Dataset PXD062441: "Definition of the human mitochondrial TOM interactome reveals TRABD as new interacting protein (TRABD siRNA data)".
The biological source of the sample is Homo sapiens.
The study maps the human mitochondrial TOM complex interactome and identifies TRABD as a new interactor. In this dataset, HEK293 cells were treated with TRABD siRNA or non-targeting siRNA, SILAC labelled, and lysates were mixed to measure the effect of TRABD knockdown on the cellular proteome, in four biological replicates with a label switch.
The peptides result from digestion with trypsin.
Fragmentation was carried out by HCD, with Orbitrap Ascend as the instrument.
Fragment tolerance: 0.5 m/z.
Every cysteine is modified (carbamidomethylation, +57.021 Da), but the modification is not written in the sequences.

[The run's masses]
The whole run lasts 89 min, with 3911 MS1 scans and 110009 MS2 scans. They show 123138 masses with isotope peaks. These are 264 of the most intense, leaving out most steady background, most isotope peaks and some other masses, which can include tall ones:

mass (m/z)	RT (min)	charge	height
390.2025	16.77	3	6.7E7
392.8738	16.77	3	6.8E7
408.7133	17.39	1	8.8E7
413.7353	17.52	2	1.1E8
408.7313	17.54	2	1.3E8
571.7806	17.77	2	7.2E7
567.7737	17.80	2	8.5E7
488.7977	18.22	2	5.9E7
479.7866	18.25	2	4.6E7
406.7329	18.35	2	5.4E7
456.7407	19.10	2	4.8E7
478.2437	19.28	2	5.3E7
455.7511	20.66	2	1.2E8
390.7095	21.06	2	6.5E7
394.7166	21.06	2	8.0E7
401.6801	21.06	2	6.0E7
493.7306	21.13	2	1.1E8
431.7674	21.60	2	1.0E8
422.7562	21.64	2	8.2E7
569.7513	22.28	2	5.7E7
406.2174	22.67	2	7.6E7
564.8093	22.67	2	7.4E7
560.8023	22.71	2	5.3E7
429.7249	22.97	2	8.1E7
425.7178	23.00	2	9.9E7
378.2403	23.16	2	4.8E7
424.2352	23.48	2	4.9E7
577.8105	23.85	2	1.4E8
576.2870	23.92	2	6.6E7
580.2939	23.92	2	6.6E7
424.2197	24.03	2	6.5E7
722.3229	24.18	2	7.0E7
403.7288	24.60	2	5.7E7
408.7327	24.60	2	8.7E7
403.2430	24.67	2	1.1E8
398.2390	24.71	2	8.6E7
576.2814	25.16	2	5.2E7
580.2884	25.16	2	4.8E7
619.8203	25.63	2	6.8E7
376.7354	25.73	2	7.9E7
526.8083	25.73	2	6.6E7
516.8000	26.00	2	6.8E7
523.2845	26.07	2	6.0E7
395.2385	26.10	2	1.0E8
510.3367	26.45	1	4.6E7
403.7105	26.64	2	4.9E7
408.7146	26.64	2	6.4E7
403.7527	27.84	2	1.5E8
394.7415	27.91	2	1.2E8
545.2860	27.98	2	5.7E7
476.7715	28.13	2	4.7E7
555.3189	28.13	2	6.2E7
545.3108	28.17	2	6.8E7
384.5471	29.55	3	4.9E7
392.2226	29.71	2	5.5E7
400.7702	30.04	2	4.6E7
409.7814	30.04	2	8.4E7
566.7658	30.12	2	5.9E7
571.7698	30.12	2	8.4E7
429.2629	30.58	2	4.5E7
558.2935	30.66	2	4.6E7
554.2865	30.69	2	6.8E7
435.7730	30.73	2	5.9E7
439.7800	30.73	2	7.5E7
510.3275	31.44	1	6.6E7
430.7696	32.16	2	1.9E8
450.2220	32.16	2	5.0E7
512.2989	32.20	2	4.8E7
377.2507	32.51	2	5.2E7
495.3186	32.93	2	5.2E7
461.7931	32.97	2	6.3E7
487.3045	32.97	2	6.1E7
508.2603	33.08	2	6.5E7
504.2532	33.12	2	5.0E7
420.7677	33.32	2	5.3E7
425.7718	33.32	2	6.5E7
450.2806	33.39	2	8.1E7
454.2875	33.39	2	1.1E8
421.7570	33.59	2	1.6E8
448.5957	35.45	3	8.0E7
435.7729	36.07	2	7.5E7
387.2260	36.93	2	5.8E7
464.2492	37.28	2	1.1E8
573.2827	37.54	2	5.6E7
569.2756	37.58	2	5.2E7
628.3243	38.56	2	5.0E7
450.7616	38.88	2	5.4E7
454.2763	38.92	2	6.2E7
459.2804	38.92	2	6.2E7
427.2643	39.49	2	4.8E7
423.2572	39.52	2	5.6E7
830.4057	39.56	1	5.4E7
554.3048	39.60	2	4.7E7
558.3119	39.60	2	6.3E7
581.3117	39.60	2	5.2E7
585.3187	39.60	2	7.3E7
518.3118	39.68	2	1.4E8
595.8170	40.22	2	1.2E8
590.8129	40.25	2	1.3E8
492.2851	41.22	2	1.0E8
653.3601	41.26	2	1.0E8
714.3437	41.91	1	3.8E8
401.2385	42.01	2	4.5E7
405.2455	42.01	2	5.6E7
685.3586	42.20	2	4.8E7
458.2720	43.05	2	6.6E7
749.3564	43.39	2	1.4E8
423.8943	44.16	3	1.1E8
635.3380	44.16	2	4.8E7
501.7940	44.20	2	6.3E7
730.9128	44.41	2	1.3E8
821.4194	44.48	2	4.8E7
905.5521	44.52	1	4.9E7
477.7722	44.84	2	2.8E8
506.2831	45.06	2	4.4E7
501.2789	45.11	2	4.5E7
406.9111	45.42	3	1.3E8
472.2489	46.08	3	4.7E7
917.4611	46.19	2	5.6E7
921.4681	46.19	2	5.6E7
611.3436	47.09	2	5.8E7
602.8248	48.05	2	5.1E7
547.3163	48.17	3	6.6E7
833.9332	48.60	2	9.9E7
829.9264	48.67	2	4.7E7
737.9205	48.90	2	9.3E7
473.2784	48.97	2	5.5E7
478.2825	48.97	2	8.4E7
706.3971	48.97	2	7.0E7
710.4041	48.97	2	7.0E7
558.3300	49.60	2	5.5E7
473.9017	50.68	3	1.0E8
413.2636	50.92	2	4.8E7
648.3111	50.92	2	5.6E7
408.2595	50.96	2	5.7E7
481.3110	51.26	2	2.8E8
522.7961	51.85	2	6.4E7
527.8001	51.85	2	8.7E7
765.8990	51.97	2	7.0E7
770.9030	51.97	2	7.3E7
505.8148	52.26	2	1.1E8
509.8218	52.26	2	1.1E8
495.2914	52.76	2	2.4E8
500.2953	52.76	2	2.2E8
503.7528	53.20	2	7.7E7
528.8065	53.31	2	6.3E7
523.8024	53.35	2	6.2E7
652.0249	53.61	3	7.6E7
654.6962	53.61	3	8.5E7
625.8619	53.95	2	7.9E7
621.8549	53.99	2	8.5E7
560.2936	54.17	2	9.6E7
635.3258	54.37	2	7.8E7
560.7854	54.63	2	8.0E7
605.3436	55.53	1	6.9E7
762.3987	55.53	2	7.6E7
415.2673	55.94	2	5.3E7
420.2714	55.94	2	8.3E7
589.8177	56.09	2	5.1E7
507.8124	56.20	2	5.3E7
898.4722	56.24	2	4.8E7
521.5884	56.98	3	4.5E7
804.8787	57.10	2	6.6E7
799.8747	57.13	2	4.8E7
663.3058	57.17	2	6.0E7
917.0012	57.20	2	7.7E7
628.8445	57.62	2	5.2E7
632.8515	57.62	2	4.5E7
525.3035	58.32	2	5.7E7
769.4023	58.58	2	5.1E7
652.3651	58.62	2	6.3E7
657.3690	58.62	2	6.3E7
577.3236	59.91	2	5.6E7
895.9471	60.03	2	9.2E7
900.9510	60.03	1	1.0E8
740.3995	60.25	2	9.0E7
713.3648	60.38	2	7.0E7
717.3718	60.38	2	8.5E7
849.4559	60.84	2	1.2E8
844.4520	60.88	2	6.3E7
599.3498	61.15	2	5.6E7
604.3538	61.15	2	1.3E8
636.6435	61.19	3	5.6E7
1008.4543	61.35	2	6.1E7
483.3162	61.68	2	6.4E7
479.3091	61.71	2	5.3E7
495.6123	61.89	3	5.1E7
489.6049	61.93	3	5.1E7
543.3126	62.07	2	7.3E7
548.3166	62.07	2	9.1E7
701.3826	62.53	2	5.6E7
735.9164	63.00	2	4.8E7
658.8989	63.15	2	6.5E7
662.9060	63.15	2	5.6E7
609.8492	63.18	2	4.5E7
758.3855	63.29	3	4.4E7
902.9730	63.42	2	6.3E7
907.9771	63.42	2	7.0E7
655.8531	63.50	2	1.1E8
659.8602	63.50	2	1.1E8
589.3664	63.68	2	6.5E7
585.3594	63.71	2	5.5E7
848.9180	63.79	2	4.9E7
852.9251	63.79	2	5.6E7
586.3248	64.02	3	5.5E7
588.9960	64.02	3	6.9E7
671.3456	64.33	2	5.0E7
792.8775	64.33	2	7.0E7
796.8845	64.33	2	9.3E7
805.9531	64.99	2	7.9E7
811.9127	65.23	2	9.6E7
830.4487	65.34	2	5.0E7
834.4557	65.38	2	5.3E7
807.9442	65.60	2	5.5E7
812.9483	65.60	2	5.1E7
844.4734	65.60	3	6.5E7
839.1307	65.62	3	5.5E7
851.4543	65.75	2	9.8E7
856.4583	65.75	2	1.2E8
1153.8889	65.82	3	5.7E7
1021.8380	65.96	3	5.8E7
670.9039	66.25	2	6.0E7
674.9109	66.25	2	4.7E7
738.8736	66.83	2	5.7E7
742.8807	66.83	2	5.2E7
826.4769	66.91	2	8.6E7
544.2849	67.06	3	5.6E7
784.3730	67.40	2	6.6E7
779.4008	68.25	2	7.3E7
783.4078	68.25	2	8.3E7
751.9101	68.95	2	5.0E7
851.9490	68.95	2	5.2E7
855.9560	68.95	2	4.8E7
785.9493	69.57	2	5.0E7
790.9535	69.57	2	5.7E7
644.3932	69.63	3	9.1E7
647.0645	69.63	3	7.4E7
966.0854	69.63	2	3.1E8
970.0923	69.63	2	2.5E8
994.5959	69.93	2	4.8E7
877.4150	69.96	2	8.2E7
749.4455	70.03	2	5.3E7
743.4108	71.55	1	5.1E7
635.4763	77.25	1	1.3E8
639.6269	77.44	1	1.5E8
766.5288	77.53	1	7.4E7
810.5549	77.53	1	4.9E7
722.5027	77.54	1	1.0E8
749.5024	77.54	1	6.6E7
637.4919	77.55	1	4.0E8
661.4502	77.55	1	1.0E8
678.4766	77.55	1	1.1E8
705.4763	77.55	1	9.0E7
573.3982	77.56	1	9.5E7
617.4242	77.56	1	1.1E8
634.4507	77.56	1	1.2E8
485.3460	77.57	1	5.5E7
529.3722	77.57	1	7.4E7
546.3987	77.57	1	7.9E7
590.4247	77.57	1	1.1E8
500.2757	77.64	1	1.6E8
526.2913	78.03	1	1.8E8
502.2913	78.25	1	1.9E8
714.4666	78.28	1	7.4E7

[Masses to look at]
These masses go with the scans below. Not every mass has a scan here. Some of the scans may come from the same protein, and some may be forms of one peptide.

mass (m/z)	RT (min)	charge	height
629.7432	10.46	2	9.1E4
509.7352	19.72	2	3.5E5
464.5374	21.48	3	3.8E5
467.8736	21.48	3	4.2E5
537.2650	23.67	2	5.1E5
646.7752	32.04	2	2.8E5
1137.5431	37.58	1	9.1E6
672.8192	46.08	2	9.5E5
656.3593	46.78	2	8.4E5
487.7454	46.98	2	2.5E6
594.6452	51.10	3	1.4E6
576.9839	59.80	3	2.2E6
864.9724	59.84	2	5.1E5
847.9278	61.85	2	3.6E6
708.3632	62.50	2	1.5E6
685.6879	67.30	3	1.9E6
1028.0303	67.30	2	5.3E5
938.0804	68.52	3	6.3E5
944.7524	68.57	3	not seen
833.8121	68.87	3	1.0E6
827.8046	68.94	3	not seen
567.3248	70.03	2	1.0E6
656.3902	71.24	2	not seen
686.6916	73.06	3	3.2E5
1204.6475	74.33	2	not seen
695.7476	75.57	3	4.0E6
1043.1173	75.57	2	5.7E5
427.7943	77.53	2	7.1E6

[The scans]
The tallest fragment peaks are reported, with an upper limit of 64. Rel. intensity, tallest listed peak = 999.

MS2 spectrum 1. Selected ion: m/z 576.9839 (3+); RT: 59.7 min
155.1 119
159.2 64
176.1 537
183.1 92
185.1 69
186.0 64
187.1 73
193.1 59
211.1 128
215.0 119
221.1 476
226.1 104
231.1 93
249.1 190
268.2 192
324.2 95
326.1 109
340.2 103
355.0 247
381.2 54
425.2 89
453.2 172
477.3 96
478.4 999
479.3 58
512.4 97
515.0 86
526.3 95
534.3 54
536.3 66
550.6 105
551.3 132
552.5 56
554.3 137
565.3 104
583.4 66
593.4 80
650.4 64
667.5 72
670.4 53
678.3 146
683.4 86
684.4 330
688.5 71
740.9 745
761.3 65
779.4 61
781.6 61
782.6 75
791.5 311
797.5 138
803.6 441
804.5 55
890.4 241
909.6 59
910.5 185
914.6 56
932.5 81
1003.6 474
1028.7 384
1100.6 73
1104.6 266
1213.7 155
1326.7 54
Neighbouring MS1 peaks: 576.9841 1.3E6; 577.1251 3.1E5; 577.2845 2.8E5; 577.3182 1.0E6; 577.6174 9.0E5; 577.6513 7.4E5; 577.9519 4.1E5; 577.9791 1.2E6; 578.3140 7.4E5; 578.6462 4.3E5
Peak identities: 155.1 (y1 +K[+8.0142]), 268.2 (y2 +L), 381.2 (y3 +L), 478.4 (y4 +P), 593.4 (y5 +D), 803.6 (y7 +PI), 1028.7 (y9 +PQ), 515.0 (y9^2), 583.4 (y10^2 +H), 684.4 (y12^2 +SD), 740.9 (y13^2 +I), 791.5 (y14^2 +T), 249.1 (b2 +FT), 512.4 (b9^2), 688.5 (y6-18), 914.6 (y8-17), 782.6 (y14-18^2), 231.1 (b2-18), 683.4 (b6-18), 221.1 (a2), 536.3 (a5), 479.3 (y4 13C), 804.5 (y7 13C)
Peptide: FTISDHPQPIDPLLK[+8.0142], 99%
Source protein: Cullin-associated NEDD8-dissociated protein 1 (CAND1, Q86VP6)

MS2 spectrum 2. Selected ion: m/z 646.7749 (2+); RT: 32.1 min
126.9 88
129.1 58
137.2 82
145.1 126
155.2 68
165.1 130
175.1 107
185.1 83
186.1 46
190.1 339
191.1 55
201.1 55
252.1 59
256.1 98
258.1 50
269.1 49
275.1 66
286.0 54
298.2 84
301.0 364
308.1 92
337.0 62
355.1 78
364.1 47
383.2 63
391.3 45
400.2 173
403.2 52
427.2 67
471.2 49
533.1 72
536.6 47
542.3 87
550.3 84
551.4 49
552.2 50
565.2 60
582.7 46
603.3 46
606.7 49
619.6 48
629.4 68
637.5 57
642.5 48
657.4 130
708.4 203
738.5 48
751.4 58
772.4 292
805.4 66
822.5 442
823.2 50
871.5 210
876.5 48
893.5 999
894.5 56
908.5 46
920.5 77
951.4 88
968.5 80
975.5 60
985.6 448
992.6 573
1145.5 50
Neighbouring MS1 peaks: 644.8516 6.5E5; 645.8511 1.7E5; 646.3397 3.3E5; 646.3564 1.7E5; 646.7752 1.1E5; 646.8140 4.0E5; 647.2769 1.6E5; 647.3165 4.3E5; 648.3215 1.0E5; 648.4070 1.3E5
Peak identities: 185.1 (y1 +R[+10.0083]), 298.2 (y2 +L), 427.2 (y3 +E), 542.3 (y4 +D), 657.4 (y5 +D), 772.4 (y6 +D), 871.5 (y7 +V), 985.6 (y8 +N), 1145.5 (y9 +C), 308.1 (b2 +FC), 751.4 (b6), 968.5 (y8-17)
Peptide: FCNVDDDELR[+10.0083], 99%
Source protein: Cullin-associated NEDD8-dissociated protein 1 (CAND1, Q86VP6)

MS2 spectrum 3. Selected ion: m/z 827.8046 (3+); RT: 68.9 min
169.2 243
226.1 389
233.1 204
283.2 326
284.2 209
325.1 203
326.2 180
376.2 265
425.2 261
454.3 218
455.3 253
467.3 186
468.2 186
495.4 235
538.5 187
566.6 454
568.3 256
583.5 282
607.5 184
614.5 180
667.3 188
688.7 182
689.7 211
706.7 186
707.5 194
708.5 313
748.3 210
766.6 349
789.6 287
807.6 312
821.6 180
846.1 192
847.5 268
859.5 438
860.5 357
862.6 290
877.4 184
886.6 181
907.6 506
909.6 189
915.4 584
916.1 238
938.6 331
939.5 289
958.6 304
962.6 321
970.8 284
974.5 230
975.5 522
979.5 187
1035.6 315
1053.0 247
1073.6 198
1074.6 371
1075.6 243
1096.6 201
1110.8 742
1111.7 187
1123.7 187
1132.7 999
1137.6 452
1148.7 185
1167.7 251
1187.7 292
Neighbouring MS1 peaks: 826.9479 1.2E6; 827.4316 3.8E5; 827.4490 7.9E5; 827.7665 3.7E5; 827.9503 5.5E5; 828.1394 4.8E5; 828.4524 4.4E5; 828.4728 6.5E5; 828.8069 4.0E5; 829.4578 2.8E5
Peak identities: 583.5 (y5), 907.6 (y8 +PVQ), 454.3 (y8^2), 1035.6 (y10 +GA), 1132.7 (y11 +P), 1110.8 (y21^2), 847.5 (b7-17)
Peptide: TCLITFKPGAFIPGAPVQPVVLR, 60%
Source protein: Lysophosphatidylcholine acyltransferase 1 (LPCAT1, Q8NF37), if the peptide is right

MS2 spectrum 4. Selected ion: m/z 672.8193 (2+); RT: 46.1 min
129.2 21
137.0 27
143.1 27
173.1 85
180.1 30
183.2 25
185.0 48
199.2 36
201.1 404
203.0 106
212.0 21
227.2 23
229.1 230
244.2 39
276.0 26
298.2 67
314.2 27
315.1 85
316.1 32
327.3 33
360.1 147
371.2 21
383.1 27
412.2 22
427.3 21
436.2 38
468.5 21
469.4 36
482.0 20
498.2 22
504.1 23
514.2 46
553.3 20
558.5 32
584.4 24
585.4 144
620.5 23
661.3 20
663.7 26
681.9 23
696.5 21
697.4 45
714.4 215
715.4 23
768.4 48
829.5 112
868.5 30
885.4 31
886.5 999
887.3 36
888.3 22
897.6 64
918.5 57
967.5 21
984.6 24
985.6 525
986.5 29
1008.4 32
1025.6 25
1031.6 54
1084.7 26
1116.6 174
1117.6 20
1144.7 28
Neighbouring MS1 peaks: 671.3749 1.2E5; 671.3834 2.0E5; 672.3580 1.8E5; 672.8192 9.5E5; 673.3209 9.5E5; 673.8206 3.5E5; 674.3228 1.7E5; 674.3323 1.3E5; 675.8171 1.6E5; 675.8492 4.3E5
Peak identities: 185.0 (y1 +R[+10.0083]), 298.2 (y2 +L), 427.3 (y3 +E), 514.2 (y4 +S), 585.4 (y5 +A), 714.4 (y6 +E), 829.5 (y7 +D), 886.5 (y8 +G), 985.6 (y9 +V), 1116.6 (y10 +M), 229.1 (b2 +DL), 360.1 (b3 +M), 918.5 (b9), 696.5 (y6-18), 697.4 (y6-17), 868.5 (y8-18), 967.5 (y9-18), 201.1 (a2), 715.4 (y6 13C), 887.3 (y8 13C), 986.5 (y9 13C), 1117.6 (y10 13C)
Peptide: DLMVGDEASELR[+10.0083], 99%
Source protein: Actin-related protein 2 (ACTR2, P61160)

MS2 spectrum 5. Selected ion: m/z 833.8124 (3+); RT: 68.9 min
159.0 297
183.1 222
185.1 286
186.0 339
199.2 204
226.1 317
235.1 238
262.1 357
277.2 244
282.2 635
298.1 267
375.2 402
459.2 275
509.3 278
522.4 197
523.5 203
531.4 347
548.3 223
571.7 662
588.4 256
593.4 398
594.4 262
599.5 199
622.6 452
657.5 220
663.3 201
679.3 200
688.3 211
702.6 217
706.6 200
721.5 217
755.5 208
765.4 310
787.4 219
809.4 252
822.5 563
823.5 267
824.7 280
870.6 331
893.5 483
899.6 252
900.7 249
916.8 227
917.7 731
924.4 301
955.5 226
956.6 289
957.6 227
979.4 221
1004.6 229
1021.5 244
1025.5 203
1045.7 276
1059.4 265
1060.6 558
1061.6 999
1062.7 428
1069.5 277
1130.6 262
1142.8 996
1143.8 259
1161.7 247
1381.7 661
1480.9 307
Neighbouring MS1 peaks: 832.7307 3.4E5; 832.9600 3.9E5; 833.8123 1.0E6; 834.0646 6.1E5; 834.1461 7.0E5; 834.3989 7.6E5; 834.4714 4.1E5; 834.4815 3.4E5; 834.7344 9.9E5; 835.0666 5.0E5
Peak identities: 185.1 (y1 +R[+10.0083]), 298.1 (y2 +L), 199.2 (y3^2 +V), 593.4 (y5 +PV), 721.5 (y6 +Q), 917.7 (y8 +PV), 459.2 (y8^2), 1045.7 (y10 +GA), 523.5 (y10^2), 1142.8 (y11 +P), 571.7 (y11^2), 956.6 (y18^2), 262.1 (b2 +TC), 375.2 (b3 +L), 622.6 (b11^2), 679.3 (b12^2 +I), 899.6 (y8-18), 1143.8 (y11 13C)
Peptide: TCLITFK[+8.0142]PGAFIPGAPVQPVVLR[+10.0083], 99%
Source protein: Lysophosphatidylcholine acyltransferase 1 (LPCAT1, Q8NF37)

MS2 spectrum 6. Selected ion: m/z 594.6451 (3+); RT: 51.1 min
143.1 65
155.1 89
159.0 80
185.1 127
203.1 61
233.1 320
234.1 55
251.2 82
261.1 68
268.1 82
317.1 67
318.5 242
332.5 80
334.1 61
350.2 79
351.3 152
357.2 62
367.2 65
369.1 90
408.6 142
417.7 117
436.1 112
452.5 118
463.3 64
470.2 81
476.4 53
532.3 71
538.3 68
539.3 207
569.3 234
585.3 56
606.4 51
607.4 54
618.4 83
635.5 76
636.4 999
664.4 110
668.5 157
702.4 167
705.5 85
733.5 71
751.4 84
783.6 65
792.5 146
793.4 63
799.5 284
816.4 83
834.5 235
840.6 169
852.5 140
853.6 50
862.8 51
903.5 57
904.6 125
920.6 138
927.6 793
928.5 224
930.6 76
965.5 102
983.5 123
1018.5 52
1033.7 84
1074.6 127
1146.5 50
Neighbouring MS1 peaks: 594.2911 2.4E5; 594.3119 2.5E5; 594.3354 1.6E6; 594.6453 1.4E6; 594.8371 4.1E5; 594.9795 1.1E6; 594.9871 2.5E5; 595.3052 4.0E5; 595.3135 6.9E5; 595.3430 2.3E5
Peak identities: 185.1 (y1 +R[+10.0083]), 369.1 (y3 +PS), 539.3 (y5 +GL), 636.4 (y6 +P), 930.6 (y8 +MY), 251.2 (b2 +HI), 350.2 (b3 +V), 463.3 (b4 +L), 607.4 (b6 +SG), 664.4 (b7 +G), 751.4 (b8 +S), 852.5 (b9 +T), 983.5 (b10 +M), 1146.5 (b11 +Y), 351.3 (y3-18), 618.4 (y6-18), 233.1 (b2-18), 532.3 (b5-18), 733.5 (b8-18), 834.5 (b9-18), 965.5 (b10-18), 799.5 (y7 or b16^2), 853.6 (b9 13C)
Peptide: HIVLSGGSTMYPGLPSR[+10.0083], 99%
Source protein: Actin-related protein 2 (ACTR2, P61160)

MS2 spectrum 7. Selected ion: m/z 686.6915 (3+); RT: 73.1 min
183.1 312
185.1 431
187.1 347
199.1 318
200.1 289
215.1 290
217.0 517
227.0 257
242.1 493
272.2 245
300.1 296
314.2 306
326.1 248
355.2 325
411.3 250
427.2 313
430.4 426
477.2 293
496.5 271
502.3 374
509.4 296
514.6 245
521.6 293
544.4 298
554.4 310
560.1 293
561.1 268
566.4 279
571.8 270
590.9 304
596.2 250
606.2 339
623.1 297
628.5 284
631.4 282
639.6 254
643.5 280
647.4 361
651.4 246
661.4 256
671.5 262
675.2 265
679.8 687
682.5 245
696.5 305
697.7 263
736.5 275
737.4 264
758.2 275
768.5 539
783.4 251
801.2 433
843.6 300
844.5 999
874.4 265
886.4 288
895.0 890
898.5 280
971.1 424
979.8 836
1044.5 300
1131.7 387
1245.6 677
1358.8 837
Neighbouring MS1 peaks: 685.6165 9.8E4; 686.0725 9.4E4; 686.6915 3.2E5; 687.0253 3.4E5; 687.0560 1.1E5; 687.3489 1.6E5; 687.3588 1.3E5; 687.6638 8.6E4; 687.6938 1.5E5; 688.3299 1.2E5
Peak identities: 242.1 (y2 +SK[+8.0142]), 355.2 (y3 +L), 502.3 (y4 +F), 631.4 (y5 +E), 768.5 (y6 +H), 1044.5 (y8 +FE), 1131.7 (y9 +S), 566.4 (y9^2), 1245.6 (y10 +N), 623.1 (y10^2), 1358.8 (y11 +L), 679.8 (y11^2), 736.5 (y12^2 +I), 801.2 (y13^2 +E), 844.5 (y14^2 +S), 895.0 (y15^2 +T), 979.8 (y17^2 +GL), 682.5 (b7-18), 843.6 (b15-18^2)
Peptide: VGLTSEILNSFEHEFLSK[+8.0142], 99%
Source protein: DNA polymerase alpha subunit B (POLA2, Q14181)

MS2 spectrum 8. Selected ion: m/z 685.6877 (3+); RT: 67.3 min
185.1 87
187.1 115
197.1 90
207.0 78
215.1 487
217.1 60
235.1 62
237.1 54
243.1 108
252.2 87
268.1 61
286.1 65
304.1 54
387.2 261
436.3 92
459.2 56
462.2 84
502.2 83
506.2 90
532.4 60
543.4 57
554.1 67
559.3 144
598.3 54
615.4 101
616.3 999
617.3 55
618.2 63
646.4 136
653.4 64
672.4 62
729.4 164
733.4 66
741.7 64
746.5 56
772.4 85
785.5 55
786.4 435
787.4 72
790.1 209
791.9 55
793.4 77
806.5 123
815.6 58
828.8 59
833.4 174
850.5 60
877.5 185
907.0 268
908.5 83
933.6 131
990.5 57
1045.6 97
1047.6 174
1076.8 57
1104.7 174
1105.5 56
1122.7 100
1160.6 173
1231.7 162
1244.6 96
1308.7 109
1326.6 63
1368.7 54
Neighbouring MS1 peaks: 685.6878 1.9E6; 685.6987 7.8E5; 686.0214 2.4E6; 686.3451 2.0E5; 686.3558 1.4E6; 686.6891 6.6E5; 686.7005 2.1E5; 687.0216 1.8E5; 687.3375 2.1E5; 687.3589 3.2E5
Peak identities: 185.1 (y1 +R[+10.0083]), 286.1 (y2 +T), 387.2 (y3 +T), 502.2 (y4 +D), 559.3 (y5 +G), 616.3 (y6 +G), 729.4 (y7 +I), 786.4 (y8 +G), 933.6 (y9 +F), 1047.6 (y10 +N), 1160.6 (y11 +L), 1231.7 (y12 +A), 1368.7 (y13 +H), 741.7 (y14^2 +L), 790.1 (y15^2 +P), 833.4 (y16^2 +S), 907.0 (y17^2 +F), 243.1 (b2 +EL), 1122.7 (b10), 1326.6 (b12 +FG), 268.1 (y2-18), 598.3 (y6-18), 459.2 (b4-18), 806.5 (b7-18), 877.5 (b8-18), 990.5 (b9-18), 1104.7 (b10-18), 1308.7 (b12-18), 215.1 (a2), 617.3 (y6 13C), 787.4 (y8 13C), 1105.5 (b10-18 13C)
Peptide: ELFSPLHALNFGIGGDTTR[+10.0083], 99%
Source protein: Platelet-activating factor acetylhydrolase IB subunit alpha2 (PAFAH1B2, P68402)

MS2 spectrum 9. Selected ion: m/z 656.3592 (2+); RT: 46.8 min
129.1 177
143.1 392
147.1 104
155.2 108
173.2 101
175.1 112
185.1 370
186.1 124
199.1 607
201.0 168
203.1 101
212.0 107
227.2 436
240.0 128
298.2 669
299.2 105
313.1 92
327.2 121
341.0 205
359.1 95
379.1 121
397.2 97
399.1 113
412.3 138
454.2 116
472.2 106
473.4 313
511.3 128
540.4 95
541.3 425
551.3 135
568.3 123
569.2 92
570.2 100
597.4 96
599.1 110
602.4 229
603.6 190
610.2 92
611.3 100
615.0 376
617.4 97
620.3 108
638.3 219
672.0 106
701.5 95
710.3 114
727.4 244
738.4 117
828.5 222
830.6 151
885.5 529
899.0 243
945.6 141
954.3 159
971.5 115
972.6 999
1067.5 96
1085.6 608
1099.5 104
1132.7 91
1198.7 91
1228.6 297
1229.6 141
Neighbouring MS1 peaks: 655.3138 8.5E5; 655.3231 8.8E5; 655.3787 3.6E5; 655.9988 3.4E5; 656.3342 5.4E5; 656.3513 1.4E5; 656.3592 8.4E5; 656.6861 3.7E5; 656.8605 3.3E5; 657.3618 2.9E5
Peak identities: 185.1 (y1 +R[+10.0083]), 298.2 (y2 +L), 541.3 (y5 +GAD), 727.4 (y7 +AD), 885.5 (y9 +GT), 972.6 (y10 +S), 1085.6 (y11 +L), 1198.7 (y12 +L), 227.2 (b2 +LL), 710.3 (y7-17), 1067.5 (y11-18), 199.1 (a2), 638.3 (b7-18 or y6-18), 828.5 (y8 or b9)
Peptide: LLLSGTADGADLR[+10.0083], 99%
Source protein: Ankyrin repeat domain-containing protein 17 (ANKRD17, O75179)

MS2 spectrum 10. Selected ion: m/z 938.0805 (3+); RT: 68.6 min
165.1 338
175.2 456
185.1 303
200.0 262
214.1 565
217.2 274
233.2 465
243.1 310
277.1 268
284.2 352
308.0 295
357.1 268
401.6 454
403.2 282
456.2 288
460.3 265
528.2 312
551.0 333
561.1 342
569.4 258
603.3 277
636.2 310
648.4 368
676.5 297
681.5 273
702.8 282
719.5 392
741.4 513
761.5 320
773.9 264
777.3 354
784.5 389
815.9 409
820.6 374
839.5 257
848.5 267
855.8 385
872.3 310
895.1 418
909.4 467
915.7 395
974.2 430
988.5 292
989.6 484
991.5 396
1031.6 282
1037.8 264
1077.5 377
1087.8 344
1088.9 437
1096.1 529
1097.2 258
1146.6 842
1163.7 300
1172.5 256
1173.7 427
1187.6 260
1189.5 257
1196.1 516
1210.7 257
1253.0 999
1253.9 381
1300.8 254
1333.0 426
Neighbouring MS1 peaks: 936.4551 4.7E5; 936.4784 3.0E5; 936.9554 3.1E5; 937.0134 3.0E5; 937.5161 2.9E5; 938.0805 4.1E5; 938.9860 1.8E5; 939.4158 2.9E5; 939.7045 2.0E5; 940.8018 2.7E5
Peak identities: 175.2 (y1 +R), 784.5 (y6), 569.4 (y13^3), 909.4 (y14^2 +L), 974.2 (y15^2 +E), 1031.6 (y16^2 +D), 1146.6 (y18^2 +DD), 1196.1 (y19^2 +V), 1253.0 (y20^2 +N), 1333.0 (y21^2 +C), 308.0 (b2 +FC), 636.2 (b5 +NVD), 915.7 (b14^2), 403.2 (y3-18), 848.5 (b7-18), 1088.9 (b17^2 or y17^2)
Peptide: FCNVDDDELREYCIQAFESFVR, 99%
Source protein: Cullin-associated NEDD8-dissociated protein 1 (CAND1, Q86VP6)

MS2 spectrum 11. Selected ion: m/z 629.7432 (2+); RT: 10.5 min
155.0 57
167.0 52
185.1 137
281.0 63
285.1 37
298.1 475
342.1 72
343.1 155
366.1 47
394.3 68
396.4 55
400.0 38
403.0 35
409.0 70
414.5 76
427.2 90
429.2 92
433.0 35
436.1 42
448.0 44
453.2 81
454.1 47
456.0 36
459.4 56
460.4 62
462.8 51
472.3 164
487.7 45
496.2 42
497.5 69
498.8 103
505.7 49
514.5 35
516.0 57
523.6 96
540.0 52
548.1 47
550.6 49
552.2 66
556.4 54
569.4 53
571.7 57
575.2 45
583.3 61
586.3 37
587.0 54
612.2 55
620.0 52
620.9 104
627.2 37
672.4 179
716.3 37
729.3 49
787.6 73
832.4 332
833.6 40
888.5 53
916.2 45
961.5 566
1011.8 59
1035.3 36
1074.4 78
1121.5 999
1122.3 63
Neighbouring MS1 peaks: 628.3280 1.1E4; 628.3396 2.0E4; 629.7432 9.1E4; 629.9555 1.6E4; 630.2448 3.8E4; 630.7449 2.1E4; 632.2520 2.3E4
Peak identities: 185.1 (y1 +R[+10.0083]), 343.1 (y3 +GT), 472.3 (y4 +E), 672.4 (y6 +AE), 832.4 (y7 +C), 961.5 (y8 +E), 1121.5 (y9 +C), 298.1 (b2 +HC), 427.2 (b3 +E), 1074.4 (b9), 583.3 (y5-18), 620.9 (precursor-18^2)
Peptide: HCECAEEGTR[+10.0083], 99%
Source protein: Cullin-associated NEDD8-dissociated protein 1 (CAND1, Q86VP6)

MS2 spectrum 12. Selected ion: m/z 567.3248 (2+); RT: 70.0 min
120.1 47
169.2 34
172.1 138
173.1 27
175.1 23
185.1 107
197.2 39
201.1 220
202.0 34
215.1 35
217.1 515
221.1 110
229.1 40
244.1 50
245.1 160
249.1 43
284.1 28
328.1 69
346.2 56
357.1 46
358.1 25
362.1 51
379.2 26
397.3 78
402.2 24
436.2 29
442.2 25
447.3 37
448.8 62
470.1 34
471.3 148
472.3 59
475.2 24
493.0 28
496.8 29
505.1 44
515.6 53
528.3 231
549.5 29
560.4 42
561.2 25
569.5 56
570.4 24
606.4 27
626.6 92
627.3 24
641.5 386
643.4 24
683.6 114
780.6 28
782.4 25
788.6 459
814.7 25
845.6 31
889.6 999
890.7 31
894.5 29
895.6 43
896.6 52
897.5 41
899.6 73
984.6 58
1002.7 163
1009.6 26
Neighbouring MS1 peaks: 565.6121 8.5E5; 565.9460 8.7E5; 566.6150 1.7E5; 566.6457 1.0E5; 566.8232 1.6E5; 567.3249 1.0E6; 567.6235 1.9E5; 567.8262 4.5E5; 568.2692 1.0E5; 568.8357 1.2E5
Peak identities: 185.1 (y1 +R[+10.0083]), 284.1 (y2 +V), 397.3 (y3 +L), 528.3 (y4 +M), 641.5 (y5 +L), 788.6 (y6 +F), 889.6 (y7 +T), 1002.7 (y8 +L), 245.1 (b2 +ML), 346.2 (b3 +T), 606.4 (b5 +FL), 984.6 (y8-18), 328.1 (b3-18), 475.2 (b4-18), 217.1 (a2), 120.1 (immonium F), 890.7 (y7 13C)
Peptide: MLTFLMLVR[+10.0083], 99%
Source protein: Cullin-associated NEDD8-dissociated protein 1 (CAND1, Q86VP6)

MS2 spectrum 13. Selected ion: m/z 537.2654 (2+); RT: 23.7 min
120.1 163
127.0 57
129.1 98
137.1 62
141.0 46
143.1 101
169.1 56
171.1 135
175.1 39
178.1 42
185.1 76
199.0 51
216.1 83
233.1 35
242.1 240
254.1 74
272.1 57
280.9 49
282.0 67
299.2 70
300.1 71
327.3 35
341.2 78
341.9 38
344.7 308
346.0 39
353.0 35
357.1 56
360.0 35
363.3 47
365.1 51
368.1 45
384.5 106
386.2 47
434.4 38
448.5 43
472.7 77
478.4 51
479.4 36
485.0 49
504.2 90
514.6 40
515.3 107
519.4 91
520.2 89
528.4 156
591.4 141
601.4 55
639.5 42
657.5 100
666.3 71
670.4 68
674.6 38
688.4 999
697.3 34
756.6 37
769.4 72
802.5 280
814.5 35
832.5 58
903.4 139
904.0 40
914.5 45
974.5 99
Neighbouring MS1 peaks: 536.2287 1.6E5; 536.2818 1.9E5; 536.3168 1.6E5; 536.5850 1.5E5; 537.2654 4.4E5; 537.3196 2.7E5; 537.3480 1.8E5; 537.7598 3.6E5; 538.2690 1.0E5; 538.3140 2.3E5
Peak identities: 185.1 (y1 +R[+10.0083]), 242.1 (y2 +G), 357.1 (y3 +D), 504.2 (y4 +F), 591.4 (y5 +S), 688.4 (y6 +P), 344.7 (y6^2), 802.5 (y7 +N), 903.4 (y8 +T), 974.5 (y9 +A), 171.1 (b2 +VA), 272.1 (b3 +T), 386.2 (b4 +N), 832.5 (b8), 670.4 (y6-18), 254.1 (b3-18), 368.1 (b4-18), 814.5 (b8-18), 143.1 (a2), 528.4 (precursor-18^2), 120.1 (immonium F)
Peptide: VATNPSFDGR[+10.0083], 99%
Source protein: Atlastin-2 (ATL2, Q8NHH9)

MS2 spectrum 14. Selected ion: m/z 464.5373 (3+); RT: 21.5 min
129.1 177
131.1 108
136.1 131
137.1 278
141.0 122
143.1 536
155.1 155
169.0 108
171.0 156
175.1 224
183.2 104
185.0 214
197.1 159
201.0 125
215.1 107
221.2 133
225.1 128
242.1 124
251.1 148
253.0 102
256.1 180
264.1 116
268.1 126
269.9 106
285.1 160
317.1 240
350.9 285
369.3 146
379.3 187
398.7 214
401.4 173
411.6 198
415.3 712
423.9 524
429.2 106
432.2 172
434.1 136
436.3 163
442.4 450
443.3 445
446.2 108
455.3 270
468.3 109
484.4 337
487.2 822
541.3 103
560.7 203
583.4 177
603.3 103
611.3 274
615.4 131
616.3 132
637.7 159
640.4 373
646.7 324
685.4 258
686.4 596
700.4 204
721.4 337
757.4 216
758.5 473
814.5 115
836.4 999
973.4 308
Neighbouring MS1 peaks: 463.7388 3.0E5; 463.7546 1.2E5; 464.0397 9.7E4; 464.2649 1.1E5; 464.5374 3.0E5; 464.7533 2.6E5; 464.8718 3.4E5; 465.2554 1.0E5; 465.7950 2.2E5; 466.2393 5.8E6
Peak identities: 175.1 (y1 +R), 317.1 (y3 +AA), 432.2 (y4 +D), 721.4 (y6 +CE), 836.4 (y7 +D), 973.4 (y8 +H), 487.2 (y8^2), 560.7 (y9^2 +F), 611.3 (y10^2 +T), 646.7 (y11^2 +A), 143.1 (a2)
Peptide: VATFHDCEDAAR, 99%
Source protein: Dolichol-phosphate mannosyltransferase subunit 3 (DPM3, Q9P2X0)

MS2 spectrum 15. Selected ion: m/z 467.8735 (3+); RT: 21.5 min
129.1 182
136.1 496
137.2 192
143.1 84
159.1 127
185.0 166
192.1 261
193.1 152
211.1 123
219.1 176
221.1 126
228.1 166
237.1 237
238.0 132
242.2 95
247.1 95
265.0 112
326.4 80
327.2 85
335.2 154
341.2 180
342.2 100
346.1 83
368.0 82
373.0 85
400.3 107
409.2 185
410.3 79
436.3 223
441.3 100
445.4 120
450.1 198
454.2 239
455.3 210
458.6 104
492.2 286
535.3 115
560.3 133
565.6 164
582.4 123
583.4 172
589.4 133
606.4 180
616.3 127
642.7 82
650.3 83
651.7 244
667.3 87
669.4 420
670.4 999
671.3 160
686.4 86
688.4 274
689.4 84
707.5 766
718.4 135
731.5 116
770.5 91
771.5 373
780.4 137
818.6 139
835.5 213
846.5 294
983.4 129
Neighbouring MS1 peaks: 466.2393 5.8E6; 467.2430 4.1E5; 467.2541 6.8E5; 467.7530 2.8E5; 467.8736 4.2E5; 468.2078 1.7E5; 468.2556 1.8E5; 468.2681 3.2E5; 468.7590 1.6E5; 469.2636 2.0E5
Relative to scan 14, this peptide measures about 10.01 Da heavier. Shifted by that mass: scan 14's y1 to 185.0, y3 to 327.2, y6 to 731.5, y7 to 846.5, y8 to 983.4.
Peak identities: 185.0 (y1 +R[+10.0083]), 327.2 (y3 +AA), 731.5 (y6 +CED), 846.5 (y7 +D), 983.4 (y8 +H), 492.2 (y8^2), 616.3 (y10^2 +TF), 143.1 (a2)
Peptide: VATFHDCEDAAR[+10.0083], 90%
Source protein: Dolichol-phosphate mannosyltransferase subunit 3 (DPM3, Q9P2X0)

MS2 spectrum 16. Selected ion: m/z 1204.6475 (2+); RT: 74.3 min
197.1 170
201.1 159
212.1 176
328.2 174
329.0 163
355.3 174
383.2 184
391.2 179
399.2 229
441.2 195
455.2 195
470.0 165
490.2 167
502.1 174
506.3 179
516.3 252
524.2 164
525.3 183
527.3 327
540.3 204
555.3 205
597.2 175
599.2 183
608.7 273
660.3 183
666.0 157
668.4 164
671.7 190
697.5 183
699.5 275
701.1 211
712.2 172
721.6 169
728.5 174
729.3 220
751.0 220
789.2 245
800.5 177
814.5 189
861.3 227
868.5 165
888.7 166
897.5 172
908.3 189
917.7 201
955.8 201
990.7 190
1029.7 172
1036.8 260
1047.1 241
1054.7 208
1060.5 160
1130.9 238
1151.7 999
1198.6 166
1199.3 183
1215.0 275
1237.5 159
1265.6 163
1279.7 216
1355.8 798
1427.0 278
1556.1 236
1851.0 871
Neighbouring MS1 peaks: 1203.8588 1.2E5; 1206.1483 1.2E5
Peak identities: 355.3 (y3 +GLR[+10.0083]), 527.3 (y5 +TA), 729.3 (y7 +SD), 955.8 (y9 +LL), 1054.7 (y10 +V), 1151.7 (y11 +P), 1355.8 (y13 +GF), 1427.0 (y14 +A), 1851.0 (y18), 328.2 (b3 +DVL), 197.1 (b2-18), 540.3 (b5-18)
Peptide: DVLETPVDLAGFPVLLSDTAGLR[+10.0083], 90%
Source protein: 5-taurinomethyluridine-[tRNA] synthase subunit GTPB3, mitochondrial (GTPBP3, Q969Y2)

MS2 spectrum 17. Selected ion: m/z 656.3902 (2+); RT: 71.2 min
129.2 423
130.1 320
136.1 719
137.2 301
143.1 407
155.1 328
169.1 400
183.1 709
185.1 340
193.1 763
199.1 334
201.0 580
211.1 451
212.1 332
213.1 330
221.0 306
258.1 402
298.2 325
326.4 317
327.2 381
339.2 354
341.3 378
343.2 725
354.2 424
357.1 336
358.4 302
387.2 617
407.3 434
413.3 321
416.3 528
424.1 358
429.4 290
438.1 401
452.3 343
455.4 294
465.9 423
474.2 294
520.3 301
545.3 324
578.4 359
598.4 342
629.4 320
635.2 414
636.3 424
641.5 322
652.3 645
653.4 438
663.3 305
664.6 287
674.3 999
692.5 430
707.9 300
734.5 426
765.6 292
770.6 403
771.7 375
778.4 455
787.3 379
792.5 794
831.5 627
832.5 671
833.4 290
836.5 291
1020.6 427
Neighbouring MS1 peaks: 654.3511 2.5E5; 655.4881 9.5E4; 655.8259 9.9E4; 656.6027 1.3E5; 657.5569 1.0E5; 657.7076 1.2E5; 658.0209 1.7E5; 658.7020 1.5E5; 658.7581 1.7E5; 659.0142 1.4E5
Peak identities: 155.1 (y1 +K[+8.0142]), 339.2 (y3 +LA), 452.3 (y4 +L), 792.5 (y7 +VQL), 1020.6 (y9 +DI), 221.0 (b2 +GY), 407.3 (b4 +AD), 520.3 (b5 +I), 193.1 (a2), 136.1 (immonium Y)
Peptide: GYADIVQLLLAK[+8.0142], 80%
Source protein: Osteoclast-stimulating factor 1 (OSTF1, Q92882), if the peptide is right

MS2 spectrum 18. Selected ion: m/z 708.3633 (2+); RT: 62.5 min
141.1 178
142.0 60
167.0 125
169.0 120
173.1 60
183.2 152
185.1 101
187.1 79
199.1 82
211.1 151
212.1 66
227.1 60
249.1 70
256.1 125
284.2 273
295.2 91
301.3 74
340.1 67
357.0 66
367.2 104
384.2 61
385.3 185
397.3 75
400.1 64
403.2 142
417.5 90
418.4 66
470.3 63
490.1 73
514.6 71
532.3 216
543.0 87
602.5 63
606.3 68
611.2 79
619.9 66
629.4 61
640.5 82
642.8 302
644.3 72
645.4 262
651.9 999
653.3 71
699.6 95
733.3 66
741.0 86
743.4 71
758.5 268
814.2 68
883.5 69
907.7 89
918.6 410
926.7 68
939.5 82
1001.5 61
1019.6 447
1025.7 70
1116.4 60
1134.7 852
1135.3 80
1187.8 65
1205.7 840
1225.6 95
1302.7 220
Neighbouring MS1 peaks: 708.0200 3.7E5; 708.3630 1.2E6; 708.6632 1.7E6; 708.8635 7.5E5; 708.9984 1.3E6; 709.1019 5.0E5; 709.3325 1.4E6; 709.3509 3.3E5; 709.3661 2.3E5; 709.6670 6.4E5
Peak identities: 185.1 (y1 +R[+10.0083]), 256.1 (y2 +A), 403.2 (y3 +F), 532.3 (y4 +E), 645.4 (y5 +L), 758.5 (y6 +L), 918.6 (y7 +C), 1019.6 (y8 +T), 1134.7 (y9 +D), 1205.7 (y10 +A), 1302.7 (y11 +P), 651.9 (y11^2), 211.1 (b2 +LP), 397.3 (b4 +AD), 385.3 (y3-18), 1001.5 (y8-18), 642.8 (y11-18^2), 183.2 (a2), 470.3 (a5), 743.4 (a7), 699.6 (precursor-18^2)
Peptide: LPADTCLLEFAR[+10.0083], 99%
Source protein: Lysophosphatidylcholine acyltransferase 1 (LPCAT1, Q8NF37)

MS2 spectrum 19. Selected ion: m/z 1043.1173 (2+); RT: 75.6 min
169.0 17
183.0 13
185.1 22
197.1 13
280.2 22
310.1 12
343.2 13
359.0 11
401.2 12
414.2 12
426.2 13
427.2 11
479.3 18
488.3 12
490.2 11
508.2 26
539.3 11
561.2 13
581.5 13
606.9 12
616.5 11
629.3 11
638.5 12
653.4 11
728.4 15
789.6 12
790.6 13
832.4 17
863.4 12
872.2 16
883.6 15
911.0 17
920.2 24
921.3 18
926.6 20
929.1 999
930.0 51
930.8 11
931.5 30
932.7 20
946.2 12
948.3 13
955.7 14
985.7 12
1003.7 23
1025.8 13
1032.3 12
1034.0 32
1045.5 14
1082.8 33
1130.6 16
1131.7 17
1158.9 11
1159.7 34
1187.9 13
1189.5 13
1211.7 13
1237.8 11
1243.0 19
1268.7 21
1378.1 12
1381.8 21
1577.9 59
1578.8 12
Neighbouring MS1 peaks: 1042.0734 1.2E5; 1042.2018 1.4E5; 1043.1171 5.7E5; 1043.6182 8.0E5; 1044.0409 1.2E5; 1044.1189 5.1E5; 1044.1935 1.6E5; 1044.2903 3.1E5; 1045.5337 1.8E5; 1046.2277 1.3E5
Peak identities: 185.1 (y1 +R[+10.0083]), 926.6 (y8), 1082.8 (y10 +GV), 1268.7 (y12 +GE), 1381.8 (y13 +L), 1577.9 (y15 +PV), 929.1 (y17^2 +LR[+10.0083]), 508.2 (b4), 1003.7 (b9), 1159.7 (b11 +GV), 280.2 (y2-18), 920.2 (y17-18^2), 1034.0 (precursor-18^2), 1578.8 (y15 13C)
Peptide: IDLR[+10.0083]PVLGEGVPILASFLR[+10.0083], 99%
Source protein: Cullin-associated NEDD8-dissociated protein 1 (CAND1, Q86VP6)

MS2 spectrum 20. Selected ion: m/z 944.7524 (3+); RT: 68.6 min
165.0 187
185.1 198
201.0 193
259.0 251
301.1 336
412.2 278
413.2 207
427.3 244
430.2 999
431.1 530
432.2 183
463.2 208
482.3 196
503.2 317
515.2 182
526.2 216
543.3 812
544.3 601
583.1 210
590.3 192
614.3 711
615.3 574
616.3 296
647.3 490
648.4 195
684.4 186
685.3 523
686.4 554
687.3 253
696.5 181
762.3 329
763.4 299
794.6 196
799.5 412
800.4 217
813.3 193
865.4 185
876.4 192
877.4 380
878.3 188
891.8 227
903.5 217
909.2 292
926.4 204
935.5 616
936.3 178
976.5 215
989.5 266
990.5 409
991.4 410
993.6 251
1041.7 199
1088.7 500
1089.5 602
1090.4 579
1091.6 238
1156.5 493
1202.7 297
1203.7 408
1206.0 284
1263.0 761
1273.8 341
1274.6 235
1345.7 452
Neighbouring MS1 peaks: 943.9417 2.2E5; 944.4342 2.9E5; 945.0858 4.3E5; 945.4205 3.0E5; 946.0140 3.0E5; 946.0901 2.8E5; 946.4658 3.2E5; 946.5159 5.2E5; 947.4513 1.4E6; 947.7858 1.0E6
Against scan 10, this peptide measures about 20.02 Da heavier. Shifted by that mass, divided by the ion's charge: scan 10's y16^2 to 1041.7, y18^2 to 1156.5, y19^2 to 1206.0, y20^2 to 1263.0.
Peak identities: 185.1 (y1 +R[+10.0083]), 647.3 (y5), 794.6 (y6 +F), 865.4 (y7 +A), 993.6 (y8 +Q), 1041.7 (y16^2), 1156.5 (y18^2 +DD), 1206.0 (y19^2 +V), 1263.0 (y20^2 +N), 976.5 (y8-17), 503.2 (b4-18), 648.4 (y5 13C)
Peptide: FCNVDDDELR[+10.0083]EYCIQAFESFVR[+10.0083], 99%
Source protein: Cullin-associated NEDD8-dissociated protein 1 (CAND1, Q86VP6)

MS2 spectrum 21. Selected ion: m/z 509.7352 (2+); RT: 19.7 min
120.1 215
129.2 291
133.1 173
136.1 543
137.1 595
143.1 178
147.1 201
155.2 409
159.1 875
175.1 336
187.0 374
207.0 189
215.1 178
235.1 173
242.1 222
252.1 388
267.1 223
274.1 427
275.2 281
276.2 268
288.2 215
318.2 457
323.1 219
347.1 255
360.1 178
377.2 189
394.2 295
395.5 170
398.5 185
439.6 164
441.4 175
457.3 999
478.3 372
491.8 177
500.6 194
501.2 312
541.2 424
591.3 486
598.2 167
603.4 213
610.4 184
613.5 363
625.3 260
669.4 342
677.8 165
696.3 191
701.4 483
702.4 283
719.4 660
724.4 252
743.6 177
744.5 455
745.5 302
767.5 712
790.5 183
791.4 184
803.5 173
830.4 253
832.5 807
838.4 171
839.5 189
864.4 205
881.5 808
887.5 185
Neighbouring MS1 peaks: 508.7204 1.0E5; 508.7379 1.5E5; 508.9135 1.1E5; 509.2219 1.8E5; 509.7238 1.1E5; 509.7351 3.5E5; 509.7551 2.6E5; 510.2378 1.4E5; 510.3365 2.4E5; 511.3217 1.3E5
Peak identities: 155.2 (y1 +K[+8.0142]), 318.2 (y2 +Y), 478.3 (y3 +C), 625.3 (y4 +F), 696.3 (y5 +A), 767.5 (y6 +A), 881.5 (y7 +N), 441.4 (y7^2), 252.1 (b2 +HN), 323.1 (b3 +A), 394.2 (b4 +A), 541.2 (b5 +F), 701.4 (b6 +C), 864.4 (b7 +Y), 137.1 (y1-18), 235.1 (b2-17), 377.2 (b4-17), 501.2 (precursor-18^2), 120.1 (immonium F), 136.1 (immonium Y), 702.4 (b6 13C)
Peptide: HNAAFCYK[+8.0142], 99%
Source protein: Sorbitol dehydrogenase (SORD, Q00796)

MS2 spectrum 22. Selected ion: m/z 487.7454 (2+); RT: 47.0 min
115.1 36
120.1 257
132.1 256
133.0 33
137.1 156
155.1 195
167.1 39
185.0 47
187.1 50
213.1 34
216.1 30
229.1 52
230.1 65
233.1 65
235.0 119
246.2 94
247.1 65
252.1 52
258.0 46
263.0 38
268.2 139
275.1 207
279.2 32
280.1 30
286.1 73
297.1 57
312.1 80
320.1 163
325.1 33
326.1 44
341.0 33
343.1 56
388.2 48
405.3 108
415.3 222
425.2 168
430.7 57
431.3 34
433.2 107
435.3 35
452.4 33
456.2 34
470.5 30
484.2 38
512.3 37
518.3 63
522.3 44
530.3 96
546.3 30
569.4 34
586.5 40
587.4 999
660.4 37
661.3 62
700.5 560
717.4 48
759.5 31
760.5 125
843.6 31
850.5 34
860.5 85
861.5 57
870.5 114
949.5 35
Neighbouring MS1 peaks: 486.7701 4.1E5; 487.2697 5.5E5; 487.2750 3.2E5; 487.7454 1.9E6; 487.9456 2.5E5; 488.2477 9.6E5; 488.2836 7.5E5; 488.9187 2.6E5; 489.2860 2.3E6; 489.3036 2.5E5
Peak identities: 155.1 (y1 +K[+8.0142]), 268.2 (y2 +L), 415.3 (y3 +F), 530.3 (y4 +D), 587.4 (y5 +G), 700.5 (y6 +I), 860.5 (y7 +C), 275.1 (b2 +NC), 388.2 (b3 +I), 137.1 (y1-18), 512.3 (y4-18), 569.4 (y5-18), 258.0 (b2-17), 120.1 (immonium F), 861.5 (y7 13C)
Peptide: NCIGDFLK[+8.0142], 99%
Source protein: Cullin-associated NEDD8-dissociated protein 1 (CAND1, Q86VP6)

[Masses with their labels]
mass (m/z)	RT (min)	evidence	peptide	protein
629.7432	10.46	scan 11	HCECAEEGTR[+10.0083]	CAND1
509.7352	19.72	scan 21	HNAAFCYK[+8.0142]	SORD
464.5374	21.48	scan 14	VATFHDCEDAAR	DPM3
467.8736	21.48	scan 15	VATFHDCEDAAR[+10.0083]	DPM3
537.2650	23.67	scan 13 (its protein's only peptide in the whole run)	VATNPSFDGR[+10.0083]	ATL2 (rests on one peptide)
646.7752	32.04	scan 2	FCNVDDDELR[+10.0083]	CAND1
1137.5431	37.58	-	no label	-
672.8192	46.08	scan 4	DLMVGDEASELR[+10.0083]	ACTR2
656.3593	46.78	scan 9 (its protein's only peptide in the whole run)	LLLSGTADGADLR[+10.0083]	ANKRD17 (rests on one peptide)
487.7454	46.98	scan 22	NCIGDFLK[+8.0142]	CAND1
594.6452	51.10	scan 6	HIVLSGGSTMYPGLPSR[+10.0083]	ACTR2
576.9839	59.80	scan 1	FTISDHPQPIDPLLK[+8.0142]	CAND1
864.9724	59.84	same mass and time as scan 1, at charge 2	FTISDHPQPIDPLLK[+8.0142]	CAND1
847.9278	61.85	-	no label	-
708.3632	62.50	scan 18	LPADTCLLEFAR[+10.0083]	LPCAT1
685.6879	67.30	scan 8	ELFSPLHALNFGIGGDTTR[+10.0083]	PAFAH1B2
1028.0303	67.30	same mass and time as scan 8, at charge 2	ELFSPLHALNFGIGGDTTR[+10.0083]	PAFAH1B2
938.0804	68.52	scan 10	FCNVDDDELREYCIQAFESFVR	CAND1
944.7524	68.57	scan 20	FCNVDDDELR[+10.0083]EYCIQAFESFVR[+10.0083]	CAND1
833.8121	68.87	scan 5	TCLITFK[+8.0142]PGAFIPGAPVQPVVLR[+10.0083]	LPCAT1
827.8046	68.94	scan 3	TCLITFKPGAFIPGAPVQPVVLR (uncertain)	LPCAT1, if the peptide is right
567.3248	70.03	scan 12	MLTFLMLVR[+10.0083]	CAND1
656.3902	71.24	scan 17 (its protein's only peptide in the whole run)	GYADIVQLLLAK[+8.0142] (uncertain)	OSTF1, if the peptide is right (rests on one peptide)
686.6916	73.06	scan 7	VGLTSEILNSFEHEFLSK[+8.0142]	POLA2
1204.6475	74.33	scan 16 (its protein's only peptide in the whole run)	DVLETPVDLAGFPVLLSDTAGLR[+10.0083]	GTPBP3 (rests on one peptide)
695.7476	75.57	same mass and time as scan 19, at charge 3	IDLR[+10.0083]PVLGEGVPILASFLR[+10.0083]	CAND1
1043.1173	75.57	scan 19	IDLR[+10.0083]PVLGEGVPILASFLR[+10.0083]	CAND1
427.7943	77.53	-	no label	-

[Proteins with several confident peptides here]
- Scans 1, 2, 10, 11, 12, 19, 20 and 22: 7 peptides of Cullin-associated NEDD8-dissociated protein 1 (CAND1, Q86VP6). These scans cover residues 263-284, 642-660, 939-948, 991-1013 and 1121-1129 of its 1230 residues.
- Scans 4 and 6: 2 peptides of Actin-related protein 2 (ACTR2, P61160). These scans cover residues 54-65 and 300-316 of its 394 residues.
- Scans 5 and 18: 2 peptides of Lysophosphatidylcholine acyltransferase 1 (LPCAT1, Q8NF37). These scans cover residues 215-237 and 325-336 of its 534 residues. Scan 3 may belong here too.